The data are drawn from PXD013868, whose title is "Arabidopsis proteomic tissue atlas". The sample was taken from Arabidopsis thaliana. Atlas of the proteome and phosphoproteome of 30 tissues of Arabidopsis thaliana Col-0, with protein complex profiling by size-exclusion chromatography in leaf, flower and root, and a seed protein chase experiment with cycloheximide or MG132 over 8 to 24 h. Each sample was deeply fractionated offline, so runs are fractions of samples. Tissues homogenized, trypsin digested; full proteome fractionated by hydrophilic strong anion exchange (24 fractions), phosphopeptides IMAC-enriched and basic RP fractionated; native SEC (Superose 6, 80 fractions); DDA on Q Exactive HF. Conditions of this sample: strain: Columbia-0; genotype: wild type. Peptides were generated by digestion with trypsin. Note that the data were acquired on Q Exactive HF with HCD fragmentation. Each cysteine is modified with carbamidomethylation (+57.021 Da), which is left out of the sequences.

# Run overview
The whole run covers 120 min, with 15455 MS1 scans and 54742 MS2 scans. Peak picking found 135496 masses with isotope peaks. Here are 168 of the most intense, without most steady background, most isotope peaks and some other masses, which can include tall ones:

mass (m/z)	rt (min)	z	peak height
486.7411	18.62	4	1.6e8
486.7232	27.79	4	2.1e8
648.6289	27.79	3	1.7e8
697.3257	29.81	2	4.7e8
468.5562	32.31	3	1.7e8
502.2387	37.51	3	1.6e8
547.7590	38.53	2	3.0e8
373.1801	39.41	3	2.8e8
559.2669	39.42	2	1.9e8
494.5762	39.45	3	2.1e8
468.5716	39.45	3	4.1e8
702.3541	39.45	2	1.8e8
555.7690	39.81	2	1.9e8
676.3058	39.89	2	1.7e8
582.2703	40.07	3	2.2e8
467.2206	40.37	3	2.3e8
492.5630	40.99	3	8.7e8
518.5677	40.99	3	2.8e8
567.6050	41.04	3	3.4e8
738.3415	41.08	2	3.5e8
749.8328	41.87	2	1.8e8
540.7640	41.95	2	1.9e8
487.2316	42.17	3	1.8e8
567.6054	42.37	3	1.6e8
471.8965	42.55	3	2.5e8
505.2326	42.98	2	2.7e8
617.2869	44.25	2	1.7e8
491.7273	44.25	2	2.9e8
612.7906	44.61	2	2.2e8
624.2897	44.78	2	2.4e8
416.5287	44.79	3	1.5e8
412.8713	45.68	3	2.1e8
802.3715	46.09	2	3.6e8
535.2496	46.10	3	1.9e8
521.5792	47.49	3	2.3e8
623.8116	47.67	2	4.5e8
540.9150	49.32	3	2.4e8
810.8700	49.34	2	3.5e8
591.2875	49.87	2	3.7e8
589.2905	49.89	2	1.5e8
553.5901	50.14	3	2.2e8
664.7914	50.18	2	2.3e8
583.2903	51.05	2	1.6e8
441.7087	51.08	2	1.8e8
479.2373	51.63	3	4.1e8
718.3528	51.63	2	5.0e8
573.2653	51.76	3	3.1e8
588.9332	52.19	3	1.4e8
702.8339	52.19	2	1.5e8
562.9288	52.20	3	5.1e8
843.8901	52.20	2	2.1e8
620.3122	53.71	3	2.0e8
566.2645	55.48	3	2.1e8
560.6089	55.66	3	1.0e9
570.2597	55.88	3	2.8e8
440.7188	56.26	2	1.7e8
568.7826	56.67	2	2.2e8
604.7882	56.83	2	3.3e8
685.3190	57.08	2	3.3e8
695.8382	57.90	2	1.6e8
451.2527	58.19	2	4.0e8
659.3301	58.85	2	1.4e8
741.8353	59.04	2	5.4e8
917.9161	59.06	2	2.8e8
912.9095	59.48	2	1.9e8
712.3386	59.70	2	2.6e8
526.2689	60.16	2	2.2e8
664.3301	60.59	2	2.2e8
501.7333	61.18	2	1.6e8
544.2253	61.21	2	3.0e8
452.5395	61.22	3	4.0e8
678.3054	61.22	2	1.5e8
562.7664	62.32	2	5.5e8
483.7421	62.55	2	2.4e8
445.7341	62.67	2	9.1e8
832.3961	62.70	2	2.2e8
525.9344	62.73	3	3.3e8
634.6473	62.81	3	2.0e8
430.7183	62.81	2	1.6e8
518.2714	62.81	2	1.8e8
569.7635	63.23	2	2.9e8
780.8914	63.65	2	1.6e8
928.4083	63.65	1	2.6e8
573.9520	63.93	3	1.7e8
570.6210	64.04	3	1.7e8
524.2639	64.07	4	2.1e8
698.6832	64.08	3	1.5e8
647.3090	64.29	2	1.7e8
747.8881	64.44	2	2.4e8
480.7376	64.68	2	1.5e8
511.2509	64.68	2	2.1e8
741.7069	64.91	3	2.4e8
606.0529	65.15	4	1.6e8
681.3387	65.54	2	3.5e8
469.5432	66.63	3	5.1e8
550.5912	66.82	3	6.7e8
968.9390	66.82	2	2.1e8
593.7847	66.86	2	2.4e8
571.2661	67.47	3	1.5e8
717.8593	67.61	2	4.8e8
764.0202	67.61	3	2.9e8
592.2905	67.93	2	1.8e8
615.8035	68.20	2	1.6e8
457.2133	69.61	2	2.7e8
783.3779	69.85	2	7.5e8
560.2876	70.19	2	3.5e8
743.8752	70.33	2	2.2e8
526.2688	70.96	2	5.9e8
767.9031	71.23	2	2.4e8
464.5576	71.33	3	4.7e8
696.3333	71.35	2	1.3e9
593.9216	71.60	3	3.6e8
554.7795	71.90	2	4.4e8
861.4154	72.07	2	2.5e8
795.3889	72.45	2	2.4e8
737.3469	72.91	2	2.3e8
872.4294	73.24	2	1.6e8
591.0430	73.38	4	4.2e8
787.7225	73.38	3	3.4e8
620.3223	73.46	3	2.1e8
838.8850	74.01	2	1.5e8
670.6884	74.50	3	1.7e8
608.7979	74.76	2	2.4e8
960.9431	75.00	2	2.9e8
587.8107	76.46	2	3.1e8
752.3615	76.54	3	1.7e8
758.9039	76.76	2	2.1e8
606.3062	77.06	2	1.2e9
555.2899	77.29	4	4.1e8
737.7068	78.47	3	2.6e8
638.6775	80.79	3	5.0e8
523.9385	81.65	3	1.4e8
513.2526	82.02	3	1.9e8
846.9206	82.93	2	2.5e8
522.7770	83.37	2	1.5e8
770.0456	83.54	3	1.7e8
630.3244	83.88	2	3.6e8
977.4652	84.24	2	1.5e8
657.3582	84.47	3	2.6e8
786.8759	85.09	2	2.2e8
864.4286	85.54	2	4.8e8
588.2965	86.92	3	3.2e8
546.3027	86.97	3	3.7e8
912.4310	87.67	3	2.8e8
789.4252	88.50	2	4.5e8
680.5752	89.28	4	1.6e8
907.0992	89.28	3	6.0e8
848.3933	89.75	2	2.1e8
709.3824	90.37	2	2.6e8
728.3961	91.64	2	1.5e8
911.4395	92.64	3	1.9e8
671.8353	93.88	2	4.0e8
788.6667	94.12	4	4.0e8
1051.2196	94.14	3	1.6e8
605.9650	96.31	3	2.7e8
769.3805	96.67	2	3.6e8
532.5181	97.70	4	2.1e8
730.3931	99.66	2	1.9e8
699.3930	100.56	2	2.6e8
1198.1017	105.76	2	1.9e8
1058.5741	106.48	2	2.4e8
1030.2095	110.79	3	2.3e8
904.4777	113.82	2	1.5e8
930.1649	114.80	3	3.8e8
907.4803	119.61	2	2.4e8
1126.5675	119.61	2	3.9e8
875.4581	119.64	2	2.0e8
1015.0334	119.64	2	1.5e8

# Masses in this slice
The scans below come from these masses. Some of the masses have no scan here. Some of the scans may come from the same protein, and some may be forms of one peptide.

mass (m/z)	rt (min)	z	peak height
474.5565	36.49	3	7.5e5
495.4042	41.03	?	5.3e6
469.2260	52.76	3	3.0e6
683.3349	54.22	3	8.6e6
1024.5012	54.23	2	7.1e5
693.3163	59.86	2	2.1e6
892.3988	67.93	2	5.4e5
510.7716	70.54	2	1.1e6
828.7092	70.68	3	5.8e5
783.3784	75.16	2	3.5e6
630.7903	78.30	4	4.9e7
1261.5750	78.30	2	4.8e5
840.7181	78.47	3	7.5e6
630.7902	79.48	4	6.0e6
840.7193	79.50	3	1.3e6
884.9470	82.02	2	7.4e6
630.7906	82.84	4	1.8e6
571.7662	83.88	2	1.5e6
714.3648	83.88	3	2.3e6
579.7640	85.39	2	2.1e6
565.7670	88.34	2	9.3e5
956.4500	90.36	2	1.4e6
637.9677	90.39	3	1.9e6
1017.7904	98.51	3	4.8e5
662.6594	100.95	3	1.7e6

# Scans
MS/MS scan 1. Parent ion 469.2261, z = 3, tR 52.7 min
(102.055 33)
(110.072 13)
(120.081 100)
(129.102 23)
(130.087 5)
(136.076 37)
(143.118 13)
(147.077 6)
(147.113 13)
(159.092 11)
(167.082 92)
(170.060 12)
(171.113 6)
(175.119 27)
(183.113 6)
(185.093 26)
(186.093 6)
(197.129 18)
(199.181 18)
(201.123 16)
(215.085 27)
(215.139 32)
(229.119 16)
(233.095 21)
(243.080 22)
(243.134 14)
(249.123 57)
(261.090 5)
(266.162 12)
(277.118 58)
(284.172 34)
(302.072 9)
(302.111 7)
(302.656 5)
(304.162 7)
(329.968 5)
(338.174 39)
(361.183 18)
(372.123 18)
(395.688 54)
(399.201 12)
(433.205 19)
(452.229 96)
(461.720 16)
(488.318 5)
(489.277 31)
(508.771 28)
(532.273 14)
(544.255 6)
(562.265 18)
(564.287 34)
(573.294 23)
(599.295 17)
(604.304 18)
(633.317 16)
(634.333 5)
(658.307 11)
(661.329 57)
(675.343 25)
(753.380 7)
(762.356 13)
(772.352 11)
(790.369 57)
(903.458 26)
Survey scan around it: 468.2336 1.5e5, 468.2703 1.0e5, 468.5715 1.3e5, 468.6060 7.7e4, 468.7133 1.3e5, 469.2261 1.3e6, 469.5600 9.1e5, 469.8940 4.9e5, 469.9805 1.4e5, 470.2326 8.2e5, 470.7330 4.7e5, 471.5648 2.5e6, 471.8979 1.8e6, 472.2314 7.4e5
Fragment assignments: 452.229 is y8²⁺; 790.369 is y7; 395.688 is y7²⁺; 338.174 is y6²⁺; 564.287 is y10-H2O²⁺; 102.055 is a1; 215.139 is EI-CO internal; 489.277 is y4; 508.771 is y9²⁺; 175.119 is y1; 903.458 is y8; 675.343 is y6; 573.294 is y10²⁺; 243.080 is b2-H2O; 233.095 is a2; 361.183 is y3; 372.123 is b3-H2O; 604.304 is y5; 229.119 is LD internal; 201.123 is LD-CO internal; 243.134 is EI internal; 772.352 is y7-H2O; 304.162 is y2; 261.090 is b2; 302.656 is y5²⁺
Top hit: EMEILDADKGER
Confidence in the match: confident
Source protein: Protein BONZAI 1 (BON1, Q941L3)

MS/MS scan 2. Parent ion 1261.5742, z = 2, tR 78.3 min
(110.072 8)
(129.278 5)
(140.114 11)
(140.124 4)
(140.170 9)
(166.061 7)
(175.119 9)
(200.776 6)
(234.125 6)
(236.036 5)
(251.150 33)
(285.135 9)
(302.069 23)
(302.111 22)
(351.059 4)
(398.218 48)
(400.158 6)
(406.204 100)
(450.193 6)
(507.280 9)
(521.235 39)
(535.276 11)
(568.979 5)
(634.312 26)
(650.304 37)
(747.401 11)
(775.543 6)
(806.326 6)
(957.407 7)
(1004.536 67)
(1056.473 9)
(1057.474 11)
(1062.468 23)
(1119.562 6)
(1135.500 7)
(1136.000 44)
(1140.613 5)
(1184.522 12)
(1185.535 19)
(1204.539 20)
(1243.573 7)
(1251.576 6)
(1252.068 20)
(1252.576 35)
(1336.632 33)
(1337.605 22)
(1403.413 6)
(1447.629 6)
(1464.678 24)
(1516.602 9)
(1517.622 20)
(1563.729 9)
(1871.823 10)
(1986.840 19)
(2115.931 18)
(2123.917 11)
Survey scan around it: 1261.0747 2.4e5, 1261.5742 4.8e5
Fragment assignments: 406.204 is y4; 1004.536 is y10; 398.218 is b3; 1136.000 is b20-H2O²⁺; 521.235 is y5; 650.304 is b5; 1252.576 is prec-NH3²⁺ M+1; 1336.632 is y13; 251.150 is b2; 634.312 is y6; 1464.678 is y14; 1252.068 is prec-NH3²⁺; 1185.535 is b9 M+1; 1184.522 is b9; 535.276 is b4; 747.401 is y7; 1057.474 is b8 M+1; 1563.729 is y15; 1516.602 is b12; 1056.473 is b8; 507.280 is a4; 175.119 is y1; 285.135 is HF internal; 110.072 is immonium H; 1135.500 is y20²⁺; 957.407 is b7; 400.158 is FHD internal; 1447.629 is y14-NH3; 1251.576 is prec-H2O²⁺; 1119.562 is y11
Top hit: LHFHDCFVQGCDGSLLLDSSGR via the M+2 peak
Confidence in the match: confident
Source protein: Peroxidase 49 (PER49, O23237)

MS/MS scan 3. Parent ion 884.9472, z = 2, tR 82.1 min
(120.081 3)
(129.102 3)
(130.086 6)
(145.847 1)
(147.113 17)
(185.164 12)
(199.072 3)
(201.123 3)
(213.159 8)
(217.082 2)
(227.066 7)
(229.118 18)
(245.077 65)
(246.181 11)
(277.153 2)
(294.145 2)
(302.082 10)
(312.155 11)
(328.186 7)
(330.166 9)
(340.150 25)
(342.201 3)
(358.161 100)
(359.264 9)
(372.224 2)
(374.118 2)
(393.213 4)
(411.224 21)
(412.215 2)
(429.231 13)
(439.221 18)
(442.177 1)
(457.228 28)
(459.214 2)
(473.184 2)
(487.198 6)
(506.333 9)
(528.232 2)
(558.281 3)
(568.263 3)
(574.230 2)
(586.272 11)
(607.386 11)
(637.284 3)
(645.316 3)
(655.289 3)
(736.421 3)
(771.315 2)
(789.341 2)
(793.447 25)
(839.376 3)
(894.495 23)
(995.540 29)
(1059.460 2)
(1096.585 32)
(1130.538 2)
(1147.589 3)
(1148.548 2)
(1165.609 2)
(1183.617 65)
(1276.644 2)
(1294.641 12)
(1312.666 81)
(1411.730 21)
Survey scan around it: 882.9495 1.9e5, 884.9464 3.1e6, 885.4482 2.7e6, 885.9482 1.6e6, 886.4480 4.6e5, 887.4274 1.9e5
Fragment assignments: 358.161 is b3; 1312.666 is y12; 1183.617 is y11; 245.077 is b2; 1096.585 is y10; 995.540 is y9; 457.228 is b4; 793.447 is y7; 340.150 is b3-H2O; 894.495 is y8; 1411.730 is y13; 229.118 is DL internal; 439.221 is b4-H2O; 147.113 is y1; 429.231 is a4; 1294.641 is y12-H2O; 185.164 is LV-CO internal; 607.386 is y5; 246.181 is y2; 586.272 is b5; 359.264 is y3; 506.333 is y4; 330.166 is a3; 213.159 is LV internal; 227.066 is b2-H2O; 328.186 is DLV internal; 130.086 is y1-NH3; 129.102 is y1-H2O; 655.289 is b6-H2O; 568.263 is b5-H2O; 201.123 is DL-CO internal; 736.421 is y6; 342.201 is LVE internal; 120.081 is immonium F; 1165.609 is y11-H2O; 217.082 is a2
Top hit: EDLVESTTTGETFLVK
Confidence in the match: confident
Source protein: KIB1-4 beta-propeller domain-containing protein (A0MFN6)

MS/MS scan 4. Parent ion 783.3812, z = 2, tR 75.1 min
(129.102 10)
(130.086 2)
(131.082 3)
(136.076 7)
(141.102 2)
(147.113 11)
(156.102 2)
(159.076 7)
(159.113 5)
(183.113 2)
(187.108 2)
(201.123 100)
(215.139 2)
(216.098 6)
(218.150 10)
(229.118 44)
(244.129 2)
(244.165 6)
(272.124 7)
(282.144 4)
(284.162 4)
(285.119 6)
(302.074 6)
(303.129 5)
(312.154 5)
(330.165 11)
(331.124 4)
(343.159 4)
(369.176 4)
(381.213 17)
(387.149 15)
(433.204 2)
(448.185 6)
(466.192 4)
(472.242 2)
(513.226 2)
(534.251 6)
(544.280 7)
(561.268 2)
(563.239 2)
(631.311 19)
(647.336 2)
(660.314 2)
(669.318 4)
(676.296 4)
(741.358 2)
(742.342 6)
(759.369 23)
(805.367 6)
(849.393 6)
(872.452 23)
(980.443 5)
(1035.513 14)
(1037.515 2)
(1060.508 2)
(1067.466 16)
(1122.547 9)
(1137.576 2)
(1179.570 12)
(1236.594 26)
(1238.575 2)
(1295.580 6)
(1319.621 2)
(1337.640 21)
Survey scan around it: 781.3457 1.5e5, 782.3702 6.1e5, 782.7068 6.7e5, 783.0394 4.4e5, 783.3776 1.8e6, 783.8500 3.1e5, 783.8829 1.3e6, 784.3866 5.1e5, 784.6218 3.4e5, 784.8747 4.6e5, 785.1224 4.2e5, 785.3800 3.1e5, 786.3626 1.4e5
Fragment assignments: 201.123 is a2; 229.118 is b2; 1236.594 is y11; 872.452 is y7; 759.369 is y6; 1337.640 is y12; 631.311 is y5; 381.213 is y3; 1035.513 is y8; 1179.570 is y10; 147.113 is y1; 330.165 is b3; 218.150 is y2; 129.102 is y1-H2O; 1122.547 is y9; 159.076 is TG internal; 136.076 is immonium Y; 544.280 is y4; 216.098 is QS internal; 742.342 is y6-NH3; 303.129 is TGGS internal; 312.154 is b3-H2O; 669.318 is y12²⁺; 369.176 is b4-H2O; 676.296 is b7-H2O; 131.082 is TG-CO internal; 130.086 is y1-NH3; 660.314 is y12-H2O²⁺; 741.358 is y6-H2O; 215.139 is IT internal; 1319.621 is y12-H2O; 513.226 is b6-H2O
Top hit: DITGGSYIQSYYAK
Confidence in the match: confident
Source protein: Pectin acetylesterase 11 (PAE11, Q9FH82)

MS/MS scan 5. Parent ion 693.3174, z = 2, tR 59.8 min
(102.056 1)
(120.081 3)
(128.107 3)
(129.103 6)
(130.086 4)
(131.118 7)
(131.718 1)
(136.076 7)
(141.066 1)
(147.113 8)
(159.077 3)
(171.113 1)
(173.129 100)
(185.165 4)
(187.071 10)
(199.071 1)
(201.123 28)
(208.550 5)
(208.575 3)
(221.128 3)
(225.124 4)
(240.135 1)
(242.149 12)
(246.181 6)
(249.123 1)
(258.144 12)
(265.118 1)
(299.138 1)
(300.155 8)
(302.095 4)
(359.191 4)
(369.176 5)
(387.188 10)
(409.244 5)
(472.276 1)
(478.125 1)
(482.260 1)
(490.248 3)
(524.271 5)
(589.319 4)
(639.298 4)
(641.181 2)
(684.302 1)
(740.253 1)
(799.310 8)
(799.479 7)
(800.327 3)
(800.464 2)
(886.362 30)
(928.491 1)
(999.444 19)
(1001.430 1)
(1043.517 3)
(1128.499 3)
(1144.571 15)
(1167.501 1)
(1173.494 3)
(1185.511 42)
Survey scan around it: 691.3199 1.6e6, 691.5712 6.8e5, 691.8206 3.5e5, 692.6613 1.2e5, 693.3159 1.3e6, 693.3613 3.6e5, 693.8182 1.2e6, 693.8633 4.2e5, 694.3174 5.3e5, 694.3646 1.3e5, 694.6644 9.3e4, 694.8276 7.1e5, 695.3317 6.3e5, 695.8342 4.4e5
Fragment assignments: 173.129 is a2; 1185.511 is y10; 886.362 is y7; 201.123 is b2; 999.444 is y8; 258.144 is b3; 187.071 is GE internal; 387.188 is b4; 147.113 is y1; 300.155 is IGE internal; 136.076 is immonium Y; 129.103 is y1-H2O; 246.181 is y2; 409.244 is y3; 524.271 is y4; 369.176 is b4-H2O; 130.086 is y1-NH3; 639.298 is y5; 359.191 is a4; 159.077 is GE-CO internal; 478.125 is SCDD internal; 171.113 is IG internal; 482.260 is b5-H2O; 102.056 is immonium E; 1167.501 is y10-H2O; 240.135 is b3-H2O
Top hit: SIGELSCDDYVK
Confidence in the match: confident
Source protein: Probable acyl-activating enzyme 18, peroxisomal (AAE18, Q84P17)

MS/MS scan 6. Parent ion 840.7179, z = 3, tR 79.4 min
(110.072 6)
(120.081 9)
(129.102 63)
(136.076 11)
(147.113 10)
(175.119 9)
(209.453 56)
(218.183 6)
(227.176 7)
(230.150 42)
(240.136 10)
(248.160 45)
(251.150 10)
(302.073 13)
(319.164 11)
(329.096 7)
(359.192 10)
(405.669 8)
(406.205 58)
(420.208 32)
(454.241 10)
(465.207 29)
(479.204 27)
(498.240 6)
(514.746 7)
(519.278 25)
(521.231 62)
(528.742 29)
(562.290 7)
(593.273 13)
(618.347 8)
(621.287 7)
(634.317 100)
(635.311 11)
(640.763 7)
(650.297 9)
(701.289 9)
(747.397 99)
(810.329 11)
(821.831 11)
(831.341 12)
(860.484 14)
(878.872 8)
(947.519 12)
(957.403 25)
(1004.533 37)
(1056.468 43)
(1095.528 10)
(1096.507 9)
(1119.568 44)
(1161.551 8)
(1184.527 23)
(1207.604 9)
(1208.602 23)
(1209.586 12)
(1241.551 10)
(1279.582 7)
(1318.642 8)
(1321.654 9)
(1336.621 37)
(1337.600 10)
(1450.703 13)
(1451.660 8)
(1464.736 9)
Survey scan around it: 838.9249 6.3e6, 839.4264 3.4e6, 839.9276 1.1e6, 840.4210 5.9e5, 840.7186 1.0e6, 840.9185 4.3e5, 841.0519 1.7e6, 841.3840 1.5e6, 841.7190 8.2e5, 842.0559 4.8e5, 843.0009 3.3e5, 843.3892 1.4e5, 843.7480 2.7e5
Fragment assignments: 634.317 is y6; 747.397 is y7; 521.231 is y5; 406.205 is y4; 1119.568 is y11; 1056.468 is b8; 1336.621 is y13; 1004.533 is y10; 528.742 is b8²⁺; 479.204 is b7²⁺; 957.403 is b7; 1184.527 is b9; 860.484 is y8; 947.519 is y9; 821.831 is b14-H2O²⁺; 810.329 is b6; 1241.551 is b10; 251.150 is b2; 120.081 is immonium F; 701.289 is b11²⁺; 175.119 is y1; 650.297 is b5; 405.669 is b6²⁺; 878.872 is b15-NH3²⁺; 621.287 is b10²⁺; 227.176 is LL internal; 1279.582 is y12; 110.072 is immonium H
Top hit: LHFHDCFVQGCDGSLLLDSSGR
Confidence in the match: confident
Source protein: Peroxidase 49 (PER49, O23237)

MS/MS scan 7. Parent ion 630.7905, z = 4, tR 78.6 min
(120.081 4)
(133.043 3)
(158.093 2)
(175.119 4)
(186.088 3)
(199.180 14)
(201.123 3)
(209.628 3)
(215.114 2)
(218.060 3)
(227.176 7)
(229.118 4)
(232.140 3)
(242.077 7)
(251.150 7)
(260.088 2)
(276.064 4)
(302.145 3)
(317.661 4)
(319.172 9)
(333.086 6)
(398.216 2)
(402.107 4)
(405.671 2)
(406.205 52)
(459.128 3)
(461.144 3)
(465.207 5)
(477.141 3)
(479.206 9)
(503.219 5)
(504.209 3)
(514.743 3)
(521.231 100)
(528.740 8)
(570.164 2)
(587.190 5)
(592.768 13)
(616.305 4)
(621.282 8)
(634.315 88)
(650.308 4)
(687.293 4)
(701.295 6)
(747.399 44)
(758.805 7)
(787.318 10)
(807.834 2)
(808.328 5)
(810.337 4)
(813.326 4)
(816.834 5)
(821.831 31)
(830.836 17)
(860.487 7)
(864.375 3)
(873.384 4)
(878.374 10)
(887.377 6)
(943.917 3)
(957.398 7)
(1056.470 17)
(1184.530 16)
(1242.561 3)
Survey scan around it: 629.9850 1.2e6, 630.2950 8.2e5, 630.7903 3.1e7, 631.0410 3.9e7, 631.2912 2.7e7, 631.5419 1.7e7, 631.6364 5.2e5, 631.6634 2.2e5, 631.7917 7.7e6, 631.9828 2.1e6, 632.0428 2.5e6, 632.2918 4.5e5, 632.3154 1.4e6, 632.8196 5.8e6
Same neutral mass as scan 6, at another charge. The peaks in common include that scan's b10²⁺, b11²⁺, y1, y4, y5, y6, y7 and y8.
Fragment assignments: 521.231 is y5; 634.315 is y6; 406.205 is y4; 747.399 is y7; 821.831 is b14-H2O²⁺; 830.836 is b14²⁺; 1056.470 is b8; 1184.530 is b9; 199.180 is LL-CO internal; 592.768 is b9²⁺; 878.374 is b15-H2O²⁺; 787.318 is b13²⁺; 319.172 is y3; 479.206 is b7²⁺; 528.740 is b8²⁺; 621.282 is b10²⁺; 251.150 is b2; 957.398 is b7; 227.176 is LL internal; 860.487 is y8; 758.805 is b12²⁺; 242.077 is DGS-H2O internal; 333.086 is GCD internal; 887.377 is b15²⁺; 701.295 is b11²⁺; 503.219 is y5-H2O; 650.308 is b5; 120.081 is immonium F; 317.661 is y6²⁺; 276.064 is DC internal; 229.118 is LD internal; 175.119 is y1; 616.305 is y6-H2O; 810.337 is b6; 504.209 is y5-NH3; 232.140 is y2; 201.123 is SL internal; 133.043 is immonium C(cam); 218.060 is GC internal; 943.917 is b16²⁺; 461.144 is QGCD internal; 186.088 is QG internal; 302.145 is y3-NH3; 405.671 is b6²⁺; 260.088 is DGS internal; 215.114 is y2-NH3; 158.093 is y1-NH3; 398.216 is b3
Top hit: LHFHDCFVQGCDGSLLLDSSGR
Confidence in the match: confident
Source protein: Peroxidase 49 (PER49, O23237)

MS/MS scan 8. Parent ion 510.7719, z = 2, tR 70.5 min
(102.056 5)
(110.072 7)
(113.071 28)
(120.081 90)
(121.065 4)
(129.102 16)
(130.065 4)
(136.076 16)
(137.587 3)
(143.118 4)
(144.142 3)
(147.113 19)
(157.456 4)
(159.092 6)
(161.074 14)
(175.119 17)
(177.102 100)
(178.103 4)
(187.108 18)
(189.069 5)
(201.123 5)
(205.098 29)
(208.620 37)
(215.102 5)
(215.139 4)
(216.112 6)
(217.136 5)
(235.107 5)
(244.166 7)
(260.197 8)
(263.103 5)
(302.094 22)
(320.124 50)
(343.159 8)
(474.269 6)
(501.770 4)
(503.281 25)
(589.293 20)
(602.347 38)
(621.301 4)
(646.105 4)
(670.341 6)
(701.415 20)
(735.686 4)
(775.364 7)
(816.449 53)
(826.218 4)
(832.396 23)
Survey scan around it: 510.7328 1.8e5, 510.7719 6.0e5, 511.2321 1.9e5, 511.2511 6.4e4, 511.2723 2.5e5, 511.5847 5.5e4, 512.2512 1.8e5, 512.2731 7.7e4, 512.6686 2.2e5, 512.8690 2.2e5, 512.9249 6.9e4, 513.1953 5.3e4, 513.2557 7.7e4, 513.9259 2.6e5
Fragment assignments: 177.102 is a2; 120.081 is immonium F; 816.449 is y7; 320.124 is b3; 602.347 is y5; 205.098 is b2; 503.281 is y4; 701.415 is y6; 147.113 is y1; 187.108 is DV-CO internal; 129.102 is y1-H2O; 260.197 is y2; 343.159 is VDQ internal; 215.102 is DV internal; 263.103 is FD internal; 235.107 is FD-CO internal; 501.770 is prec-H2O²⁺
Top hit: GFDVVDQIK
Confidence in the match: confident
Source protein: Peroxidase 49 (PER49, O23237)

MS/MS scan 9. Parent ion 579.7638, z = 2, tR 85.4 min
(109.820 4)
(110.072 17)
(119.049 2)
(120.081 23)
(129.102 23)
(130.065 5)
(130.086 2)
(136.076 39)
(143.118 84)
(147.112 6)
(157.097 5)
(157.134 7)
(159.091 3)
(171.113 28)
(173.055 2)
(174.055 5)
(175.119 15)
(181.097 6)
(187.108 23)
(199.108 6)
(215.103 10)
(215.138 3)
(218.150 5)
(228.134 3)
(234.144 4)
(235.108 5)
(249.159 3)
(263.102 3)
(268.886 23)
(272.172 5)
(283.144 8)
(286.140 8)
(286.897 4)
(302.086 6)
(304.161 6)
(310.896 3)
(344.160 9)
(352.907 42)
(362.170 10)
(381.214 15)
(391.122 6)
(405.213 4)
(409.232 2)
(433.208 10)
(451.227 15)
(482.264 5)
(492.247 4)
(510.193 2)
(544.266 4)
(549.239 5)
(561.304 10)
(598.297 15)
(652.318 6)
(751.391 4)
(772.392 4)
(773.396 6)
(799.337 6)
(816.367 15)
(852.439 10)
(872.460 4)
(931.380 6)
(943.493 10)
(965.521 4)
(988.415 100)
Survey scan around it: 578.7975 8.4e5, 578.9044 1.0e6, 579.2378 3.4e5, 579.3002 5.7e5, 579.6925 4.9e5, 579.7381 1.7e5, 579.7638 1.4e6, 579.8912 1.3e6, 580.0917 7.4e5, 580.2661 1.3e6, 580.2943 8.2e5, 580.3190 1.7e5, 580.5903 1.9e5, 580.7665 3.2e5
Fragment assignments: 988.415 is y7; 143.118 is a2; 171.113 is b2; 129.102 is VG-CO internal; 120.081 is immonium F; 816.367 is y5; 451.227 is y3; 598.297 is y4; 175.119 is y1; 391.122 is GDW[Dioxidation] internal; 304.161 is y2; 799.337 is y5-NH3; 157.097 is VG internal; 228.134 is b3; 159.091 is immonium W; 173.055 is GD internal
Top hit: AVGDW[Dioxidation]FFER
Confidence in the match: probable
Source protein: Pectin acetylesterase 11 (PAE11, Q9FH82)

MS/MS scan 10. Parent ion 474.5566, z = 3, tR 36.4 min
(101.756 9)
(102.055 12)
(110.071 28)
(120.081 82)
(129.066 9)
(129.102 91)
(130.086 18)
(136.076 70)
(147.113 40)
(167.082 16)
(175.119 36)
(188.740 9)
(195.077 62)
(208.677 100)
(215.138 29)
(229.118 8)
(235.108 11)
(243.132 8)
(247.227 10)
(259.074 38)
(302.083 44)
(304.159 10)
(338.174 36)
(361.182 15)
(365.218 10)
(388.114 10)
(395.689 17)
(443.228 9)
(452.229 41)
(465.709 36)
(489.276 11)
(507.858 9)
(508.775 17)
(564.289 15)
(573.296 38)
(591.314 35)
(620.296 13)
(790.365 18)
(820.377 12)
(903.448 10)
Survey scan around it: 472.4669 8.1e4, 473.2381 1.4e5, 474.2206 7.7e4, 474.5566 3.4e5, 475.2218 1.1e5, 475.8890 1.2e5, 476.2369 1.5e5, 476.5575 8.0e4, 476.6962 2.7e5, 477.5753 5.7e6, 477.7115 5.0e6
Compared with scan 1, this peptide measures about 15.99 Da heavier. The peaks in common include that scan's y4, y6²⁺, y7, y7²⁺, y8, y8²⁺, y9²⁺ and y10²⁺.
Fragment assignments: 452.229 is y8²⁺; 573.296 is y10²⁺; 259.074 is b2-H2O; 175.119 is y1; 338.174 is y6²⁺; 790.365 is y7; 395.689 is y7²⁺; 508.775 is y9²⁺; 564.289 is y10-H2O²⁺; 361.182 is y3; 102.055 is a1; 489.276 is y4; 388.114 is b3-H2O; 903.448 is y8; 304.159 is y2; 443.228 is y8-H2O²⁺
Top hit: EM[Oxidation]EILDADKGER
Confidence in the match: confident
Source protein: Protein BONZAI 1 (BON1, Q941L3)

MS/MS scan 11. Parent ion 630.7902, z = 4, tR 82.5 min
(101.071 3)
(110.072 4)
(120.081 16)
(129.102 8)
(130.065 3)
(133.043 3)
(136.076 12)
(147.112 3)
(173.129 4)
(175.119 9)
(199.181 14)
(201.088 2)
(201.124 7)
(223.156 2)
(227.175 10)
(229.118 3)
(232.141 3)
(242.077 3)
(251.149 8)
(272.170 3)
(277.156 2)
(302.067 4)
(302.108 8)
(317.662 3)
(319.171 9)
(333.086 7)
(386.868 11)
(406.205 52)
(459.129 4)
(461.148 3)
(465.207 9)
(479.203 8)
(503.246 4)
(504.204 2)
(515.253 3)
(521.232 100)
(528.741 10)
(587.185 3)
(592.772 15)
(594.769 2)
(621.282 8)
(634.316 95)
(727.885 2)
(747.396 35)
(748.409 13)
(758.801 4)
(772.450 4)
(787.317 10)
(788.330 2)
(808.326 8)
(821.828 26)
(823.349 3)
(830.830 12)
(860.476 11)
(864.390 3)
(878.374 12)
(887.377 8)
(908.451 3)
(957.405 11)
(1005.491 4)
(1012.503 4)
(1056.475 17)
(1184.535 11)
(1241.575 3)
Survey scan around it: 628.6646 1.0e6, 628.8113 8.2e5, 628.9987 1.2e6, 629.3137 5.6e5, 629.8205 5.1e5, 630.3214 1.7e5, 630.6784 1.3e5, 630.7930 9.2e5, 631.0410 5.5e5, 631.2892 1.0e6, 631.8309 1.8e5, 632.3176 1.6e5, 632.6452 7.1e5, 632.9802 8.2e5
Same neutral mass as scan 6, at another charge, but 3 min later. Recurring here: scan 6's b10, b10²⁺, y1, y4, y5, y6, y7 and y8.
Fragment assignments: 521.232 is y5; 634.316 is y6; 406.205 is y4; 747.396 is y7; 821.828 is b14-H2O²⁺; 1056.475 is b8; 120.081 is immonium F; 592.772 is b9²⁺; 199.181 is LL-CO internal; 830.830 is b14²⁺; 878.374 is b15-H2O²⁺; 1184.535 is b9; 860.476 is y8; 957.405 is b7; 787.317 is b13²⁺; 528.741 is b8²⁺; 227.175 is LL internal; 319.171 is y3; 175.119 is y1; 621.282 is b10²⁺; 479.203 is b7²⁺; 251.149 is b2; 887.377 is b15²⁺; 201.124 is SL internal; 333.086 is GCD internal; 758.801 is b12²⁺; 110.072 is immonium H; 173.129 is SL-CO internal; 133.043 is immonium C(cam); 229.118 is LD internal; 1241.575 is b10; 232.141 is y2; 317.662 is y6²⁺; 101.071 is immonium Q; 461.148 is QGCD internal; 504.204 is y5-NH3; 223.156 is a2
Top hit: LHFHDCFVQGCDGSLLLDSSGR
Confidence in the match: confident
Source protein: Peroxidase 49 (PER49, O23237)

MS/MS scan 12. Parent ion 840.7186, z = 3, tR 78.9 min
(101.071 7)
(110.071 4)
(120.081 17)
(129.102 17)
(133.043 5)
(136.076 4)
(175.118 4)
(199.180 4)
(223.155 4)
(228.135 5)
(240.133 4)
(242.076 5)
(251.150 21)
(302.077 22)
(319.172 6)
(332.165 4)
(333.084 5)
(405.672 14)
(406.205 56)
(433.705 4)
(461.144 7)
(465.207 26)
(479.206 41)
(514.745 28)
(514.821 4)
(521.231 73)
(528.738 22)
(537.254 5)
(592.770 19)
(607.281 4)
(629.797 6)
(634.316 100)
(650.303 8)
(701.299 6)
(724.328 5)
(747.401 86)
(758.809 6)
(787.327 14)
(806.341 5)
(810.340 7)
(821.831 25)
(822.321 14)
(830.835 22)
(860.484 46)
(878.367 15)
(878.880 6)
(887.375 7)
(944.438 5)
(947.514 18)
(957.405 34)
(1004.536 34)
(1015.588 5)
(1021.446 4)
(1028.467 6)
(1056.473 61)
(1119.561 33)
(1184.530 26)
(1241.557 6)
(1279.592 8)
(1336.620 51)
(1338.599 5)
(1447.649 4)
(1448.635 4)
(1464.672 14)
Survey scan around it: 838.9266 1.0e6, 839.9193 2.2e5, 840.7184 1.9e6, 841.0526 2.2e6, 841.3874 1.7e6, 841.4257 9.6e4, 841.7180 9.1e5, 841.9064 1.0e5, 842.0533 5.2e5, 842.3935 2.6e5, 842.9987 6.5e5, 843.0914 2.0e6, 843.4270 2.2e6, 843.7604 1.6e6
The same neutral mass as scan 7, at another charge and at about the same time. Recurring here: scan 7's b15²⁺, y1, y3, y4, y5, y6, y7 and y8.
Fragment assignments: 634.316 is y6; 747.401 is y7; 521.231 is y5; 1056.473 is b8; 406.205 is y4; 1336.620 is y13; 860.484 is y8; 479.206 is b7²⁺; 1004.536 is y10; 957.405 is b7; 1119.561 is y11; 1184.530 is b9; 821.831 is b14-H2O²⁺; 830.835 is b14²⁺; 528.738 is b8²⁺; 251.150 is b2; 592.770 is b9²⁺; 947.514 is y9; 120.081 is immonium F; 878.367 is b15-H2O²⁺; 405.672 is b6²⁺; 822.321 is b14-NH3²⁺; 1464.672 is y14; 787.327 is b13²⁺; 650.303 is b5; 1279.592 is y12; 810.340 is b6; 887.375 is b15²⁺; 101.071 is immonium Q; 461.144 is QGCD internal; 758.809 is b12²⁺; 319.172 is y3; 1241.557 is b10; 701.299 is b11²⁺; 724.328 is y14-NH3²⁺; 228.135 is VQ internal; 333.084 is GCD internal; 133.043 is immonium C(cam); 223.155 is a2; 175.118 is y1; 110.071 is immonium H; 1447.649 is y14-NH3
Top hit: LHFHDCFVQGCDGSLLLDSSGR
Confidence in the match: confident
Source protein: Peroxidase 49 (PER49, O23237)

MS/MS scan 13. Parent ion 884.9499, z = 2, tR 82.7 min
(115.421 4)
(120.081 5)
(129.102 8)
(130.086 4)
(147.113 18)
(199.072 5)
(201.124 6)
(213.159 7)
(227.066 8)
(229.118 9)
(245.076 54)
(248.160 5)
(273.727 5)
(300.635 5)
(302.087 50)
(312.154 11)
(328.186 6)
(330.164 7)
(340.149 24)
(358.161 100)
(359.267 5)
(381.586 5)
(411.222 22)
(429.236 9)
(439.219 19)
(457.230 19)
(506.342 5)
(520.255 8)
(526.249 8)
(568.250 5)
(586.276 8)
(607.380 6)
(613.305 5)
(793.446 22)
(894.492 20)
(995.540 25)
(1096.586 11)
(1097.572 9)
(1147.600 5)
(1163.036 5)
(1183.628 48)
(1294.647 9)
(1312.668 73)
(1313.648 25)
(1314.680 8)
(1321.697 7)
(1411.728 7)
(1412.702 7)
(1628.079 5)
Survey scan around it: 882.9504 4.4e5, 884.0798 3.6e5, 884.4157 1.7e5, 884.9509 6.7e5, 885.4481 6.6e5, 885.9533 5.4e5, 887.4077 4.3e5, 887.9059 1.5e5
The same precursor as scan 3. Recurring here: scan 3's y5, y7, y8, y9, y10, y11, y12 and y13.
Fragment assignments: 358.161 is b3; 1312.668 is y12; 245.076 is b2; 1183.628 is y11; 995.540 is y9; 340.149 is b3-H2O; 793.446 is y7; 894.492 is y8; 457.230 is b4; 439.219 is b4-H2O; 147.113 is y1; 1096.586 is y10; 229.118 is DL internal; 1294.647 is y12-H2O; 429.236 is a4; 227.066 is b2-H2O; 586.276 is b5; 129.102 is y1-H2O; 213.159 is LV internal; 1411.728 is y13; 330.164 is a3; 607.380 is y5; 201.124 is DL-CO internal; 328.186 is DLV internal; 359.267 is y3; 506.342 is y4; 120.081 is immonium F; 130.086 is y1-NH3
Top hit: EDLVESTTTGETFLVK
Confidence in the match: confident
Source protein: KIB1-4 beta-propeller domain-containing protein (A0MFN6)

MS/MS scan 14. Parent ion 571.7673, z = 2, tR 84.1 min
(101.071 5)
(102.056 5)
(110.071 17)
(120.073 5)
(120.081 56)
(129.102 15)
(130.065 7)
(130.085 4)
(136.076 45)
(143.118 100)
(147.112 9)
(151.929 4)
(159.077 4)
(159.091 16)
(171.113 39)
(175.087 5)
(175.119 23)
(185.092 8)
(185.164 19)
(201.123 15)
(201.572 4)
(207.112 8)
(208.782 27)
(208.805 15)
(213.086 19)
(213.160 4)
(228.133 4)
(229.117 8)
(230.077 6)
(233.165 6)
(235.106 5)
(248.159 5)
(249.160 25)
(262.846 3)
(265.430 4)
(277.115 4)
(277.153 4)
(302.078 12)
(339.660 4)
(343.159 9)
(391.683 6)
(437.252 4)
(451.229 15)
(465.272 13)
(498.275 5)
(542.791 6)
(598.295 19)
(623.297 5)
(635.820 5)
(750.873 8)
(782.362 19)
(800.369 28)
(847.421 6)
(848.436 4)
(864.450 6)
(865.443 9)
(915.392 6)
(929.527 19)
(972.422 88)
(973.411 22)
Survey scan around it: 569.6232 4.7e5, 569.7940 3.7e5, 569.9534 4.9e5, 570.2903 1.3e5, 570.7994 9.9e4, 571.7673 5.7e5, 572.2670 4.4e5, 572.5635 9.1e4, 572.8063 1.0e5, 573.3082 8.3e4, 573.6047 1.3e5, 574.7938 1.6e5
Relative to scan 9, this peptide measures about 15.99 Da lighter. The peaks in common include that scan's b2, b3, y1, y3 and y4. Moved by the same mass: scan 9's y5 to 800.369, y7 to 972.422.
Fragment assignments: 143.118 is a2; 972.422 is y7; 120.081 is immonium F; 171.113 is b2; 800.369 is y5; 175.119 is y1; 598.295 is y4; 782.362 is y5-H2O; 159.091 is immonium W; 451.229 is y3; 343.159 is b4; 391.683 is y5-H2O²⁺; 915.392 is y6; 102.056 is immonium E; 228.133 is b3; 277.115 is FE internal
Top hit: AVGDW[Oxidation]FFER
Confidence in the match: probable
Source protein: Pectin acetylesterase 11 (PAE11, Q9FH82)

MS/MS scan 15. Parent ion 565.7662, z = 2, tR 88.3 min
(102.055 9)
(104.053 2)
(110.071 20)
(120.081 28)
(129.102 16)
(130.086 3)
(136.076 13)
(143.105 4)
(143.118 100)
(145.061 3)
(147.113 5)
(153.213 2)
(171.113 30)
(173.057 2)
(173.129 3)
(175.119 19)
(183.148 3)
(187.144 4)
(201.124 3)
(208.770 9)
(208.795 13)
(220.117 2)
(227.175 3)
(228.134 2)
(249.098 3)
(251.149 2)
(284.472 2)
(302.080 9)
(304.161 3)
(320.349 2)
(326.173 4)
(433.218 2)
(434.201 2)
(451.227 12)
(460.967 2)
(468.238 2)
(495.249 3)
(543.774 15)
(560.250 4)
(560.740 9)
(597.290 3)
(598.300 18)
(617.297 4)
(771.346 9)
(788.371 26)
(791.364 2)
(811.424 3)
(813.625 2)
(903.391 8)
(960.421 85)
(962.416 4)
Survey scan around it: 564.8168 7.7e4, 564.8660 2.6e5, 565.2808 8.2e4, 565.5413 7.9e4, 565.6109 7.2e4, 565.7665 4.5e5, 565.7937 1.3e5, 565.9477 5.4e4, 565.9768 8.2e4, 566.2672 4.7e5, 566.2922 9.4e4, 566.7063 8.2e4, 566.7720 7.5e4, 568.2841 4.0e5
Against scan 14, this peptide measures about 12.00 Da lighter. The peaks in common include that scan's b2, b3, y1, y3 and y4. Shifted by that mass: scan 14's y5 to 788.371, y6 to 903.391, y7 to 960.421.
Fragment assignments: 143.118 is a2; 960.421 is y7; 171.113 is b2; 120.081 is immonium F; 788.371 is y5; 175.119 is y1; 598.300 is y4; 451.227 is y3; 102.055 is immonium E; 771.346 is y5-NH3; 903.391 is y6; 304.161 is y2; 145.061 is GD-CO internal; 433.218 is y3-H2O; 228.134 is b3; 434.201 is y3-NH3; 173.057 is GD internal
Top hit: AVGDW[Trp->Kynurenin]FFER
Confidence in the match: probable
Source protein: Pectin acetylesterase 11 (PAE11, Q9FH82)

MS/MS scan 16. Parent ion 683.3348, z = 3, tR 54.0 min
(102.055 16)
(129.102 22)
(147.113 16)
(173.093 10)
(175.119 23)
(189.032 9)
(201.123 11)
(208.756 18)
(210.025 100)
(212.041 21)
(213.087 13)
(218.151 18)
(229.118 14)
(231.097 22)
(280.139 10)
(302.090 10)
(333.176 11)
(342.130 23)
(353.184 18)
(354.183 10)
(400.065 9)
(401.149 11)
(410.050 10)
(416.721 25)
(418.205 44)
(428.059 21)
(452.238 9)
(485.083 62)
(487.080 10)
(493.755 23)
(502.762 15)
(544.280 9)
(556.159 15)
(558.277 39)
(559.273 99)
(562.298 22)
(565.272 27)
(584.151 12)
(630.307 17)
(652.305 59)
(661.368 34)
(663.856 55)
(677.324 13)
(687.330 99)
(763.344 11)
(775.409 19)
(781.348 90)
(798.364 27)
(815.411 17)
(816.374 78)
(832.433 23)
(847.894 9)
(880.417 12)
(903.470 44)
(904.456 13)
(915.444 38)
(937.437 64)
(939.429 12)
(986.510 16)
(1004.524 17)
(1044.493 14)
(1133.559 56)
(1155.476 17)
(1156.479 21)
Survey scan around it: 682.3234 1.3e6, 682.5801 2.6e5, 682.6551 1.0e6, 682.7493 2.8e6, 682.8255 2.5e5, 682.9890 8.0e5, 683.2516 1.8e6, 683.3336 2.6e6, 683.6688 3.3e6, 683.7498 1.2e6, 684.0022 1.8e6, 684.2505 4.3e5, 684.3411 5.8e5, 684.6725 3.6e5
Fragment assignments: 559.273 is y5; 687.330 is y7; 816.374 is y8; 937.437 is y18-H2O²⁺; 1133.559 is b10; 903.470 is b8; 558.277 is b10-H2O²⁺; 915.444 is y9; 661.368 is b5; 798.364 is y8-H2O; 416.721 is b7²⁺; 342.130 is PED internal; 832.433 is b7; 493.755 is b9-H2O²⁺; 129.102 is y1-H2O; 562.298 is b4; 231.097 is TE internal; 775.409 is b6; 218.151 is y2; 630.307 is y6; 815.411 is b7-NH3; 1004.524 is b9; 102.055 is immonium E; 986.510 is b9-H2O; 147.113 is y1; 502.762 is b9²⁺; 1044.493 is y10; 229.118 is EV internal; 213.087 is TE-H2O internal; 201.123 is y2-NH3; 333.176 is y3; 280.139 is y5²⁺; 173.093 is AT internal; 452.238 is b8²⁺
Top hit: RYEIVNGATEVEGAPEDAK
Confidence in the match: confident
Source protein: Nucleosome assembly protein 1;3 (NAP1;3, Q94K07)

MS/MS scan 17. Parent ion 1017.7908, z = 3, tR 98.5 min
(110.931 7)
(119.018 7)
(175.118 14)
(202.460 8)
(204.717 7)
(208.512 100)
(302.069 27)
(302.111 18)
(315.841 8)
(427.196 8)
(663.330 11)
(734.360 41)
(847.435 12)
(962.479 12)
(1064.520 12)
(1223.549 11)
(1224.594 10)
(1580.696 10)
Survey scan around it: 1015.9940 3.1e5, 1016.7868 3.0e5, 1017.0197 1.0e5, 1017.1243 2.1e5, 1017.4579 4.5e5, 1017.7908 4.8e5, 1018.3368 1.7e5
Fragment assignments: 734.360 is y6; 175.118 is y1; 847.435 is y7; 962.479 is y8; 1223.549 is y10; 663.330 is y5; 1580.696 is y14; 427.196 is b6-H2O
Top hit: GSGSGVNNWIVHMEGGGWCTDIATCVQR via the M+3 peak
Confidence in the match: likely
Source protein: Pectin acetylesterase 11 (PAE11, Q9FH82), if the peptide is right

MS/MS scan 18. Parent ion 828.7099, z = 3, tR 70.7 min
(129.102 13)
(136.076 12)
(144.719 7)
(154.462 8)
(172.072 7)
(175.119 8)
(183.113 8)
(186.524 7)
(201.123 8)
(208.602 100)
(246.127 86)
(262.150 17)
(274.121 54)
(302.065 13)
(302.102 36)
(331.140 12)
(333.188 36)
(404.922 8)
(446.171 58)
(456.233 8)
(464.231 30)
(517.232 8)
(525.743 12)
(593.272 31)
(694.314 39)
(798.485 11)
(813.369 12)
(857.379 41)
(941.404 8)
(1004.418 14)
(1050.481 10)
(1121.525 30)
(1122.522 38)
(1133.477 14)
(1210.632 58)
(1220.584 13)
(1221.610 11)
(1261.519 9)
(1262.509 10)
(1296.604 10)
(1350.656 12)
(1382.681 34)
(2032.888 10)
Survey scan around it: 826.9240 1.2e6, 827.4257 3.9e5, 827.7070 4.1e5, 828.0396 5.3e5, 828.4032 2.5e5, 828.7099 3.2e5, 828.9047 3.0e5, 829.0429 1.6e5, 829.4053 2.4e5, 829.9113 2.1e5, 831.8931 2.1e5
Fragment assignments: nothing assigned
Top hit: unassigned
Part of the spectrum fits: EYRDTTLNGAVEQM[Oxidation]YTEMASR, charge 3, m/z 827.71; its peaks: 175.119 is y1; 262.150 is y2; 333.188 is y3; 464.231 is y4; 593.272 is y5; 694.314 is y6; 857.379 is y7; 1004.418 is y8; 1050.481 is b9; 1121.525 is b10; 1220.584 is b11; 1261.519 is y10; 2032.888 is y18

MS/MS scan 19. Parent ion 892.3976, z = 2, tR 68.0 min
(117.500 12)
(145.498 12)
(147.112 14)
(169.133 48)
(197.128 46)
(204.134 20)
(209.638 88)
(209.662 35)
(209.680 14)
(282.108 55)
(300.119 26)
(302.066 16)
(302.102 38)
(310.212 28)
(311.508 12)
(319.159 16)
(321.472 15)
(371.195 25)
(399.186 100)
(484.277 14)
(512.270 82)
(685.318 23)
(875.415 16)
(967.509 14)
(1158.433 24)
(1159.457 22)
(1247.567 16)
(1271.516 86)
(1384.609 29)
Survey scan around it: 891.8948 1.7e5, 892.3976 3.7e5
Fragment assignments: 399.186 is b4; 1271.516 is y11; 512.270 is b5; 282.108 is b3-H2O; 169.133 is PV-CO internal; 197.128 is PV internal; 1384.609 is y12; 310.212 is PVI internal; 300.119 is b3; 1158.433 is y10; 204.134 is y2; 319.159 is y3; 484.277 is a5; 147.112 is y1
Top hit: DSPVIIECSDFNSN[Deamidated]GK via the M+1 peak
Confidence in the match: likely
Source protein: Protein BONZAI 1 (BON1, Q941L3), if the peptide is right

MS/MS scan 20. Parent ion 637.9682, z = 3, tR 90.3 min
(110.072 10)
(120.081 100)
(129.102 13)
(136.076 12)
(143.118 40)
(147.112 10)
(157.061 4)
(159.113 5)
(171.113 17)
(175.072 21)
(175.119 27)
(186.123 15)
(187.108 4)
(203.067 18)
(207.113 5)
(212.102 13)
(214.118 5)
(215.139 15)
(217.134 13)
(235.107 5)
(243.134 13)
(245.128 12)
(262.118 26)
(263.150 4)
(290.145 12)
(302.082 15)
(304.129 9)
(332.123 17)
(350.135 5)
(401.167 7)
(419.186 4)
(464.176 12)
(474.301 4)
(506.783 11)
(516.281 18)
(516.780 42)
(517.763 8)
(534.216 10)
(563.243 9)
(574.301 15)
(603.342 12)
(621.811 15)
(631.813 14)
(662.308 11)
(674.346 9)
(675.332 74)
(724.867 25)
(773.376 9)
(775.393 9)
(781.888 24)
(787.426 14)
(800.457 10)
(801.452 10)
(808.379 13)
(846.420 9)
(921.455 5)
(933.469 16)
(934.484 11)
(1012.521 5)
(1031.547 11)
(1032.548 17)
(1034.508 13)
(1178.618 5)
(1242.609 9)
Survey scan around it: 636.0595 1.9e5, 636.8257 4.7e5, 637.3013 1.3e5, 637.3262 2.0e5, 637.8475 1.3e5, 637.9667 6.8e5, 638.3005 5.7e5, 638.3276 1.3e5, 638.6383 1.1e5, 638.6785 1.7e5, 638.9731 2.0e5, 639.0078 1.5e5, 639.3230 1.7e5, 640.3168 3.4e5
Fragment assignments: 120.081 is immonium F; 675.332 is y12²⁺; 175.119 is y1; 262.118 is FN internal; 724.867 is y13²⁺; 781.888 is y14²⁺; 175.072 is a2; 203.067 is b2; 332.123 is b3-H2O; 933.469 is y8; 215.139 is LT internal; 574.301 is y10²⁺; 186.123 is NV-CO internal; 631.813 is y11²⁺; 1034.508 is y9; 290.145 is y2; 464.176 is b4; 662.308 is y5; 534.216 is y4; 775.393 is y6; 563.243 is b5; 773.376 is y14-NH3²⁺; 846.420 is y7; 517.763 is y9²⁺; 159.113 is VS-CO internal; 207.113 is SF-CO internal; 214.118 is NV internal; 235.107 is SF internal; 350.135 is b3; 419.186 is y3; 187.108 is VS internal
Top hit: DSFNVSDLTSALKDEDR
Confidence in the match: confident
Source protein: Nucleosome assembly protein 1;3 (NAP1;3, Q94K07)

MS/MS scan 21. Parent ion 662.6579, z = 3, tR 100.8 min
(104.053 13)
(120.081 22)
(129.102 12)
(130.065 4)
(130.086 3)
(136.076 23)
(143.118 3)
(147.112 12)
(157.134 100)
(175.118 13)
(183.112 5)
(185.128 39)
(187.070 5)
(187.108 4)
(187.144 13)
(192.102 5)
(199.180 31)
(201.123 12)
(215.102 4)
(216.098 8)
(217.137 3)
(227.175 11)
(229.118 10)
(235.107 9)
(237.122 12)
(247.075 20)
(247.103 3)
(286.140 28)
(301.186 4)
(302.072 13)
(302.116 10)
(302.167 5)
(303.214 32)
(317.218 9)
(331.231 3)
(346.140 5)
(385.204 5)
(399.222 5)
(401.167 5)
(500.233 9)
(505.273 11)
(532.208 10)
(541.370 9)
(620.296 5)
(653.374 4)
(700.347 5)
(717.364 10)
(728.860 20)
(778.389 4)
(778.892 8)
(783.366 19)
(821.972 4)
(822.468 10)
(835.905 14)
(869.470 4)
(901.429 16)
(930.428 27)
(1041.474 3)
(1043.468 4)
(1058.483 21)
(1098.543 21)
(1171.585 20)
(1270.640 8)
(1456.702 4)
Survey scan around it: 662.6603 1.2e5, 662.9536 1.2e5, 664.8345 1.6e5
Fragment assignments: 157.134 is a2; 185.128 is b2; 303.214 is y2; 286.140 is VGE internal; 930.428 is y7; 136.076 is immonium Y; 120.081 is immonium F; 1058.483 is y8; 1171.585 is y9; 728.860 is y12²⁺; 247.075 is MD internal; 783.366 is y6; 901.429 is y15²⁺; 835.905 is y14²⁺; 175.118 is y1; 104.053 is immonium M; 201.123 is EV-CO internal; 505.273 is y4; 229.118 is EV internal; 1270.640 is y10; 399.222 is GEVL internal; 187.070 is GE internal; 620.296 is y5; 346.140 is MDV internal; 401.167 is DVGE internal; 700.347 is y11²⁺; 215.102 is DV internal; 778.389 is y13²⁺; 1456.702 is y12; 187.108 is DV-CO internal; 1041.474 is y8-NH3
Top hit: AIMDVGEVLQFYDSDKR
Confidence in the match: confident
Source protein: Protein BONZAI 1 (BON1, Q941L3)

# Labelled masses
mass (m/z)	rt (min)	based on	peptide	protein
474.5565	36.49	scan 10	EM[Oxidation]EILDADKGER	BON1
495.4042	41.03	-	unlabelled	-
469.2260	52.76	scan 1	EMEILDADKGER	BON1
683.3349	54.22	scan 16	RYEIVNGATEVEGAPEDAK	NAP1;3
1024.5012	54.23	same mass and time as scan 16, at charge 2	RYEIVNGATEVEGAPEDAK	NAP1;3
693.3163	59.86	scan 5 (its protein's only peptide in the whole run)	SIGELSCDDYVK	AAE18 (rests on one peptide)
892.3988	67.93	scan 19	DSPVIIECSDFNSN[Deamidated]GK via the M+1 peak (uncertain)	BON1, if the peptide is right
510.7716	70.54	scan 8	GFDVVDQIK	PER49
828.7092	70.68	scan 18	unlabelled	-
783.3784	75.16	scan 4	DITGGSYIQSYYAK	PAE11
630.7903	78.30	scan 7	LHFHDCFVQGCDGSLLLDSSGR	PER49
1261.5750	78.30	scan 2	LHFHDCFVQGCDGSLLLDSSGR via the M+2 peak	PER49
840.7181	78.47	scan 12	LHFHDCFVQGCDGSLLLDSSGR	PER49
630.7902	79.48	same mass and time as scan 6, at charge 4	LHFHDCFVQGCDGSLLLDSSGR	PER49
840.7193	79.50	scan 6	LHFHDCFVQGCDGSLLLDSSGR	PER49
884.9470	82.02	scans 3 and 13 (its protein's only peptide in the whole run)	EDLVESTTTGETFLVK	KIB1-4 beta-propeller domain-containing protein (A0MFN6) (rests on one peptide)
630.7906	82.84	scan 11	LHFHDCFVQGCDGSLLLDSSGR	PER49
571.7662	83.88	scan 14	AVGDW[Oxidation]FFER	PAE11
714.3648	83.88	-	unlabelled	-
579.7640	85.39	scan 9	AVGDW[Dioxidation]FFER	PAE11
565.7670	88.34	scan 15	AVGDW[Trp->Kynurenin]FFER	PAE11
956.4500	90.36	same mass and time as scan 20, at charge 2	DSFNVSDLTSALKDEDR	NAP1;3
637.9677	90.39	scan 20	DSFNVSDLTSALKDEDR	NAP1;3
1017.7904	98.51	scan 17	GSGSGVNNWIVHMEGGGWCTDIATCVQR via the M+3 peak (uncertain)	PAE11, if the peptide is right
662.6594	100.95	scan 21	AIMDVGEVLQFYDSDKR	BON1

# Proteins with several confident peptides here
- Scans 1, 10 and 21: 2 peptides of Protein BONZAI 1 (BON1, Q941L3). These scans cover residues 376-392 and 512-523 of its 578 residues. Scan 19 may belong here too.
- Scans 2, 6, 7, 8, 11 and 12: 2 peptides of Peroxidase 49 (PER49, O23237). These scans cover residues 67-88 and 104-112 of its 331 residues.
- Scans 4, 9, 14 and 15: 2 peptides of Pectin acetylesterase 11 (PAE11, Q9FH82). These scans cover residues 208-221 and 359-367 of its 391 residues. Scan 17 may belong here too.
- Scans 16 and 20: 2 peptides of Nucleosome assembly protein 1;3 (NAP1;3, Q94K07). These scans cover residues 6-22 and 94-112 of its 374 residues.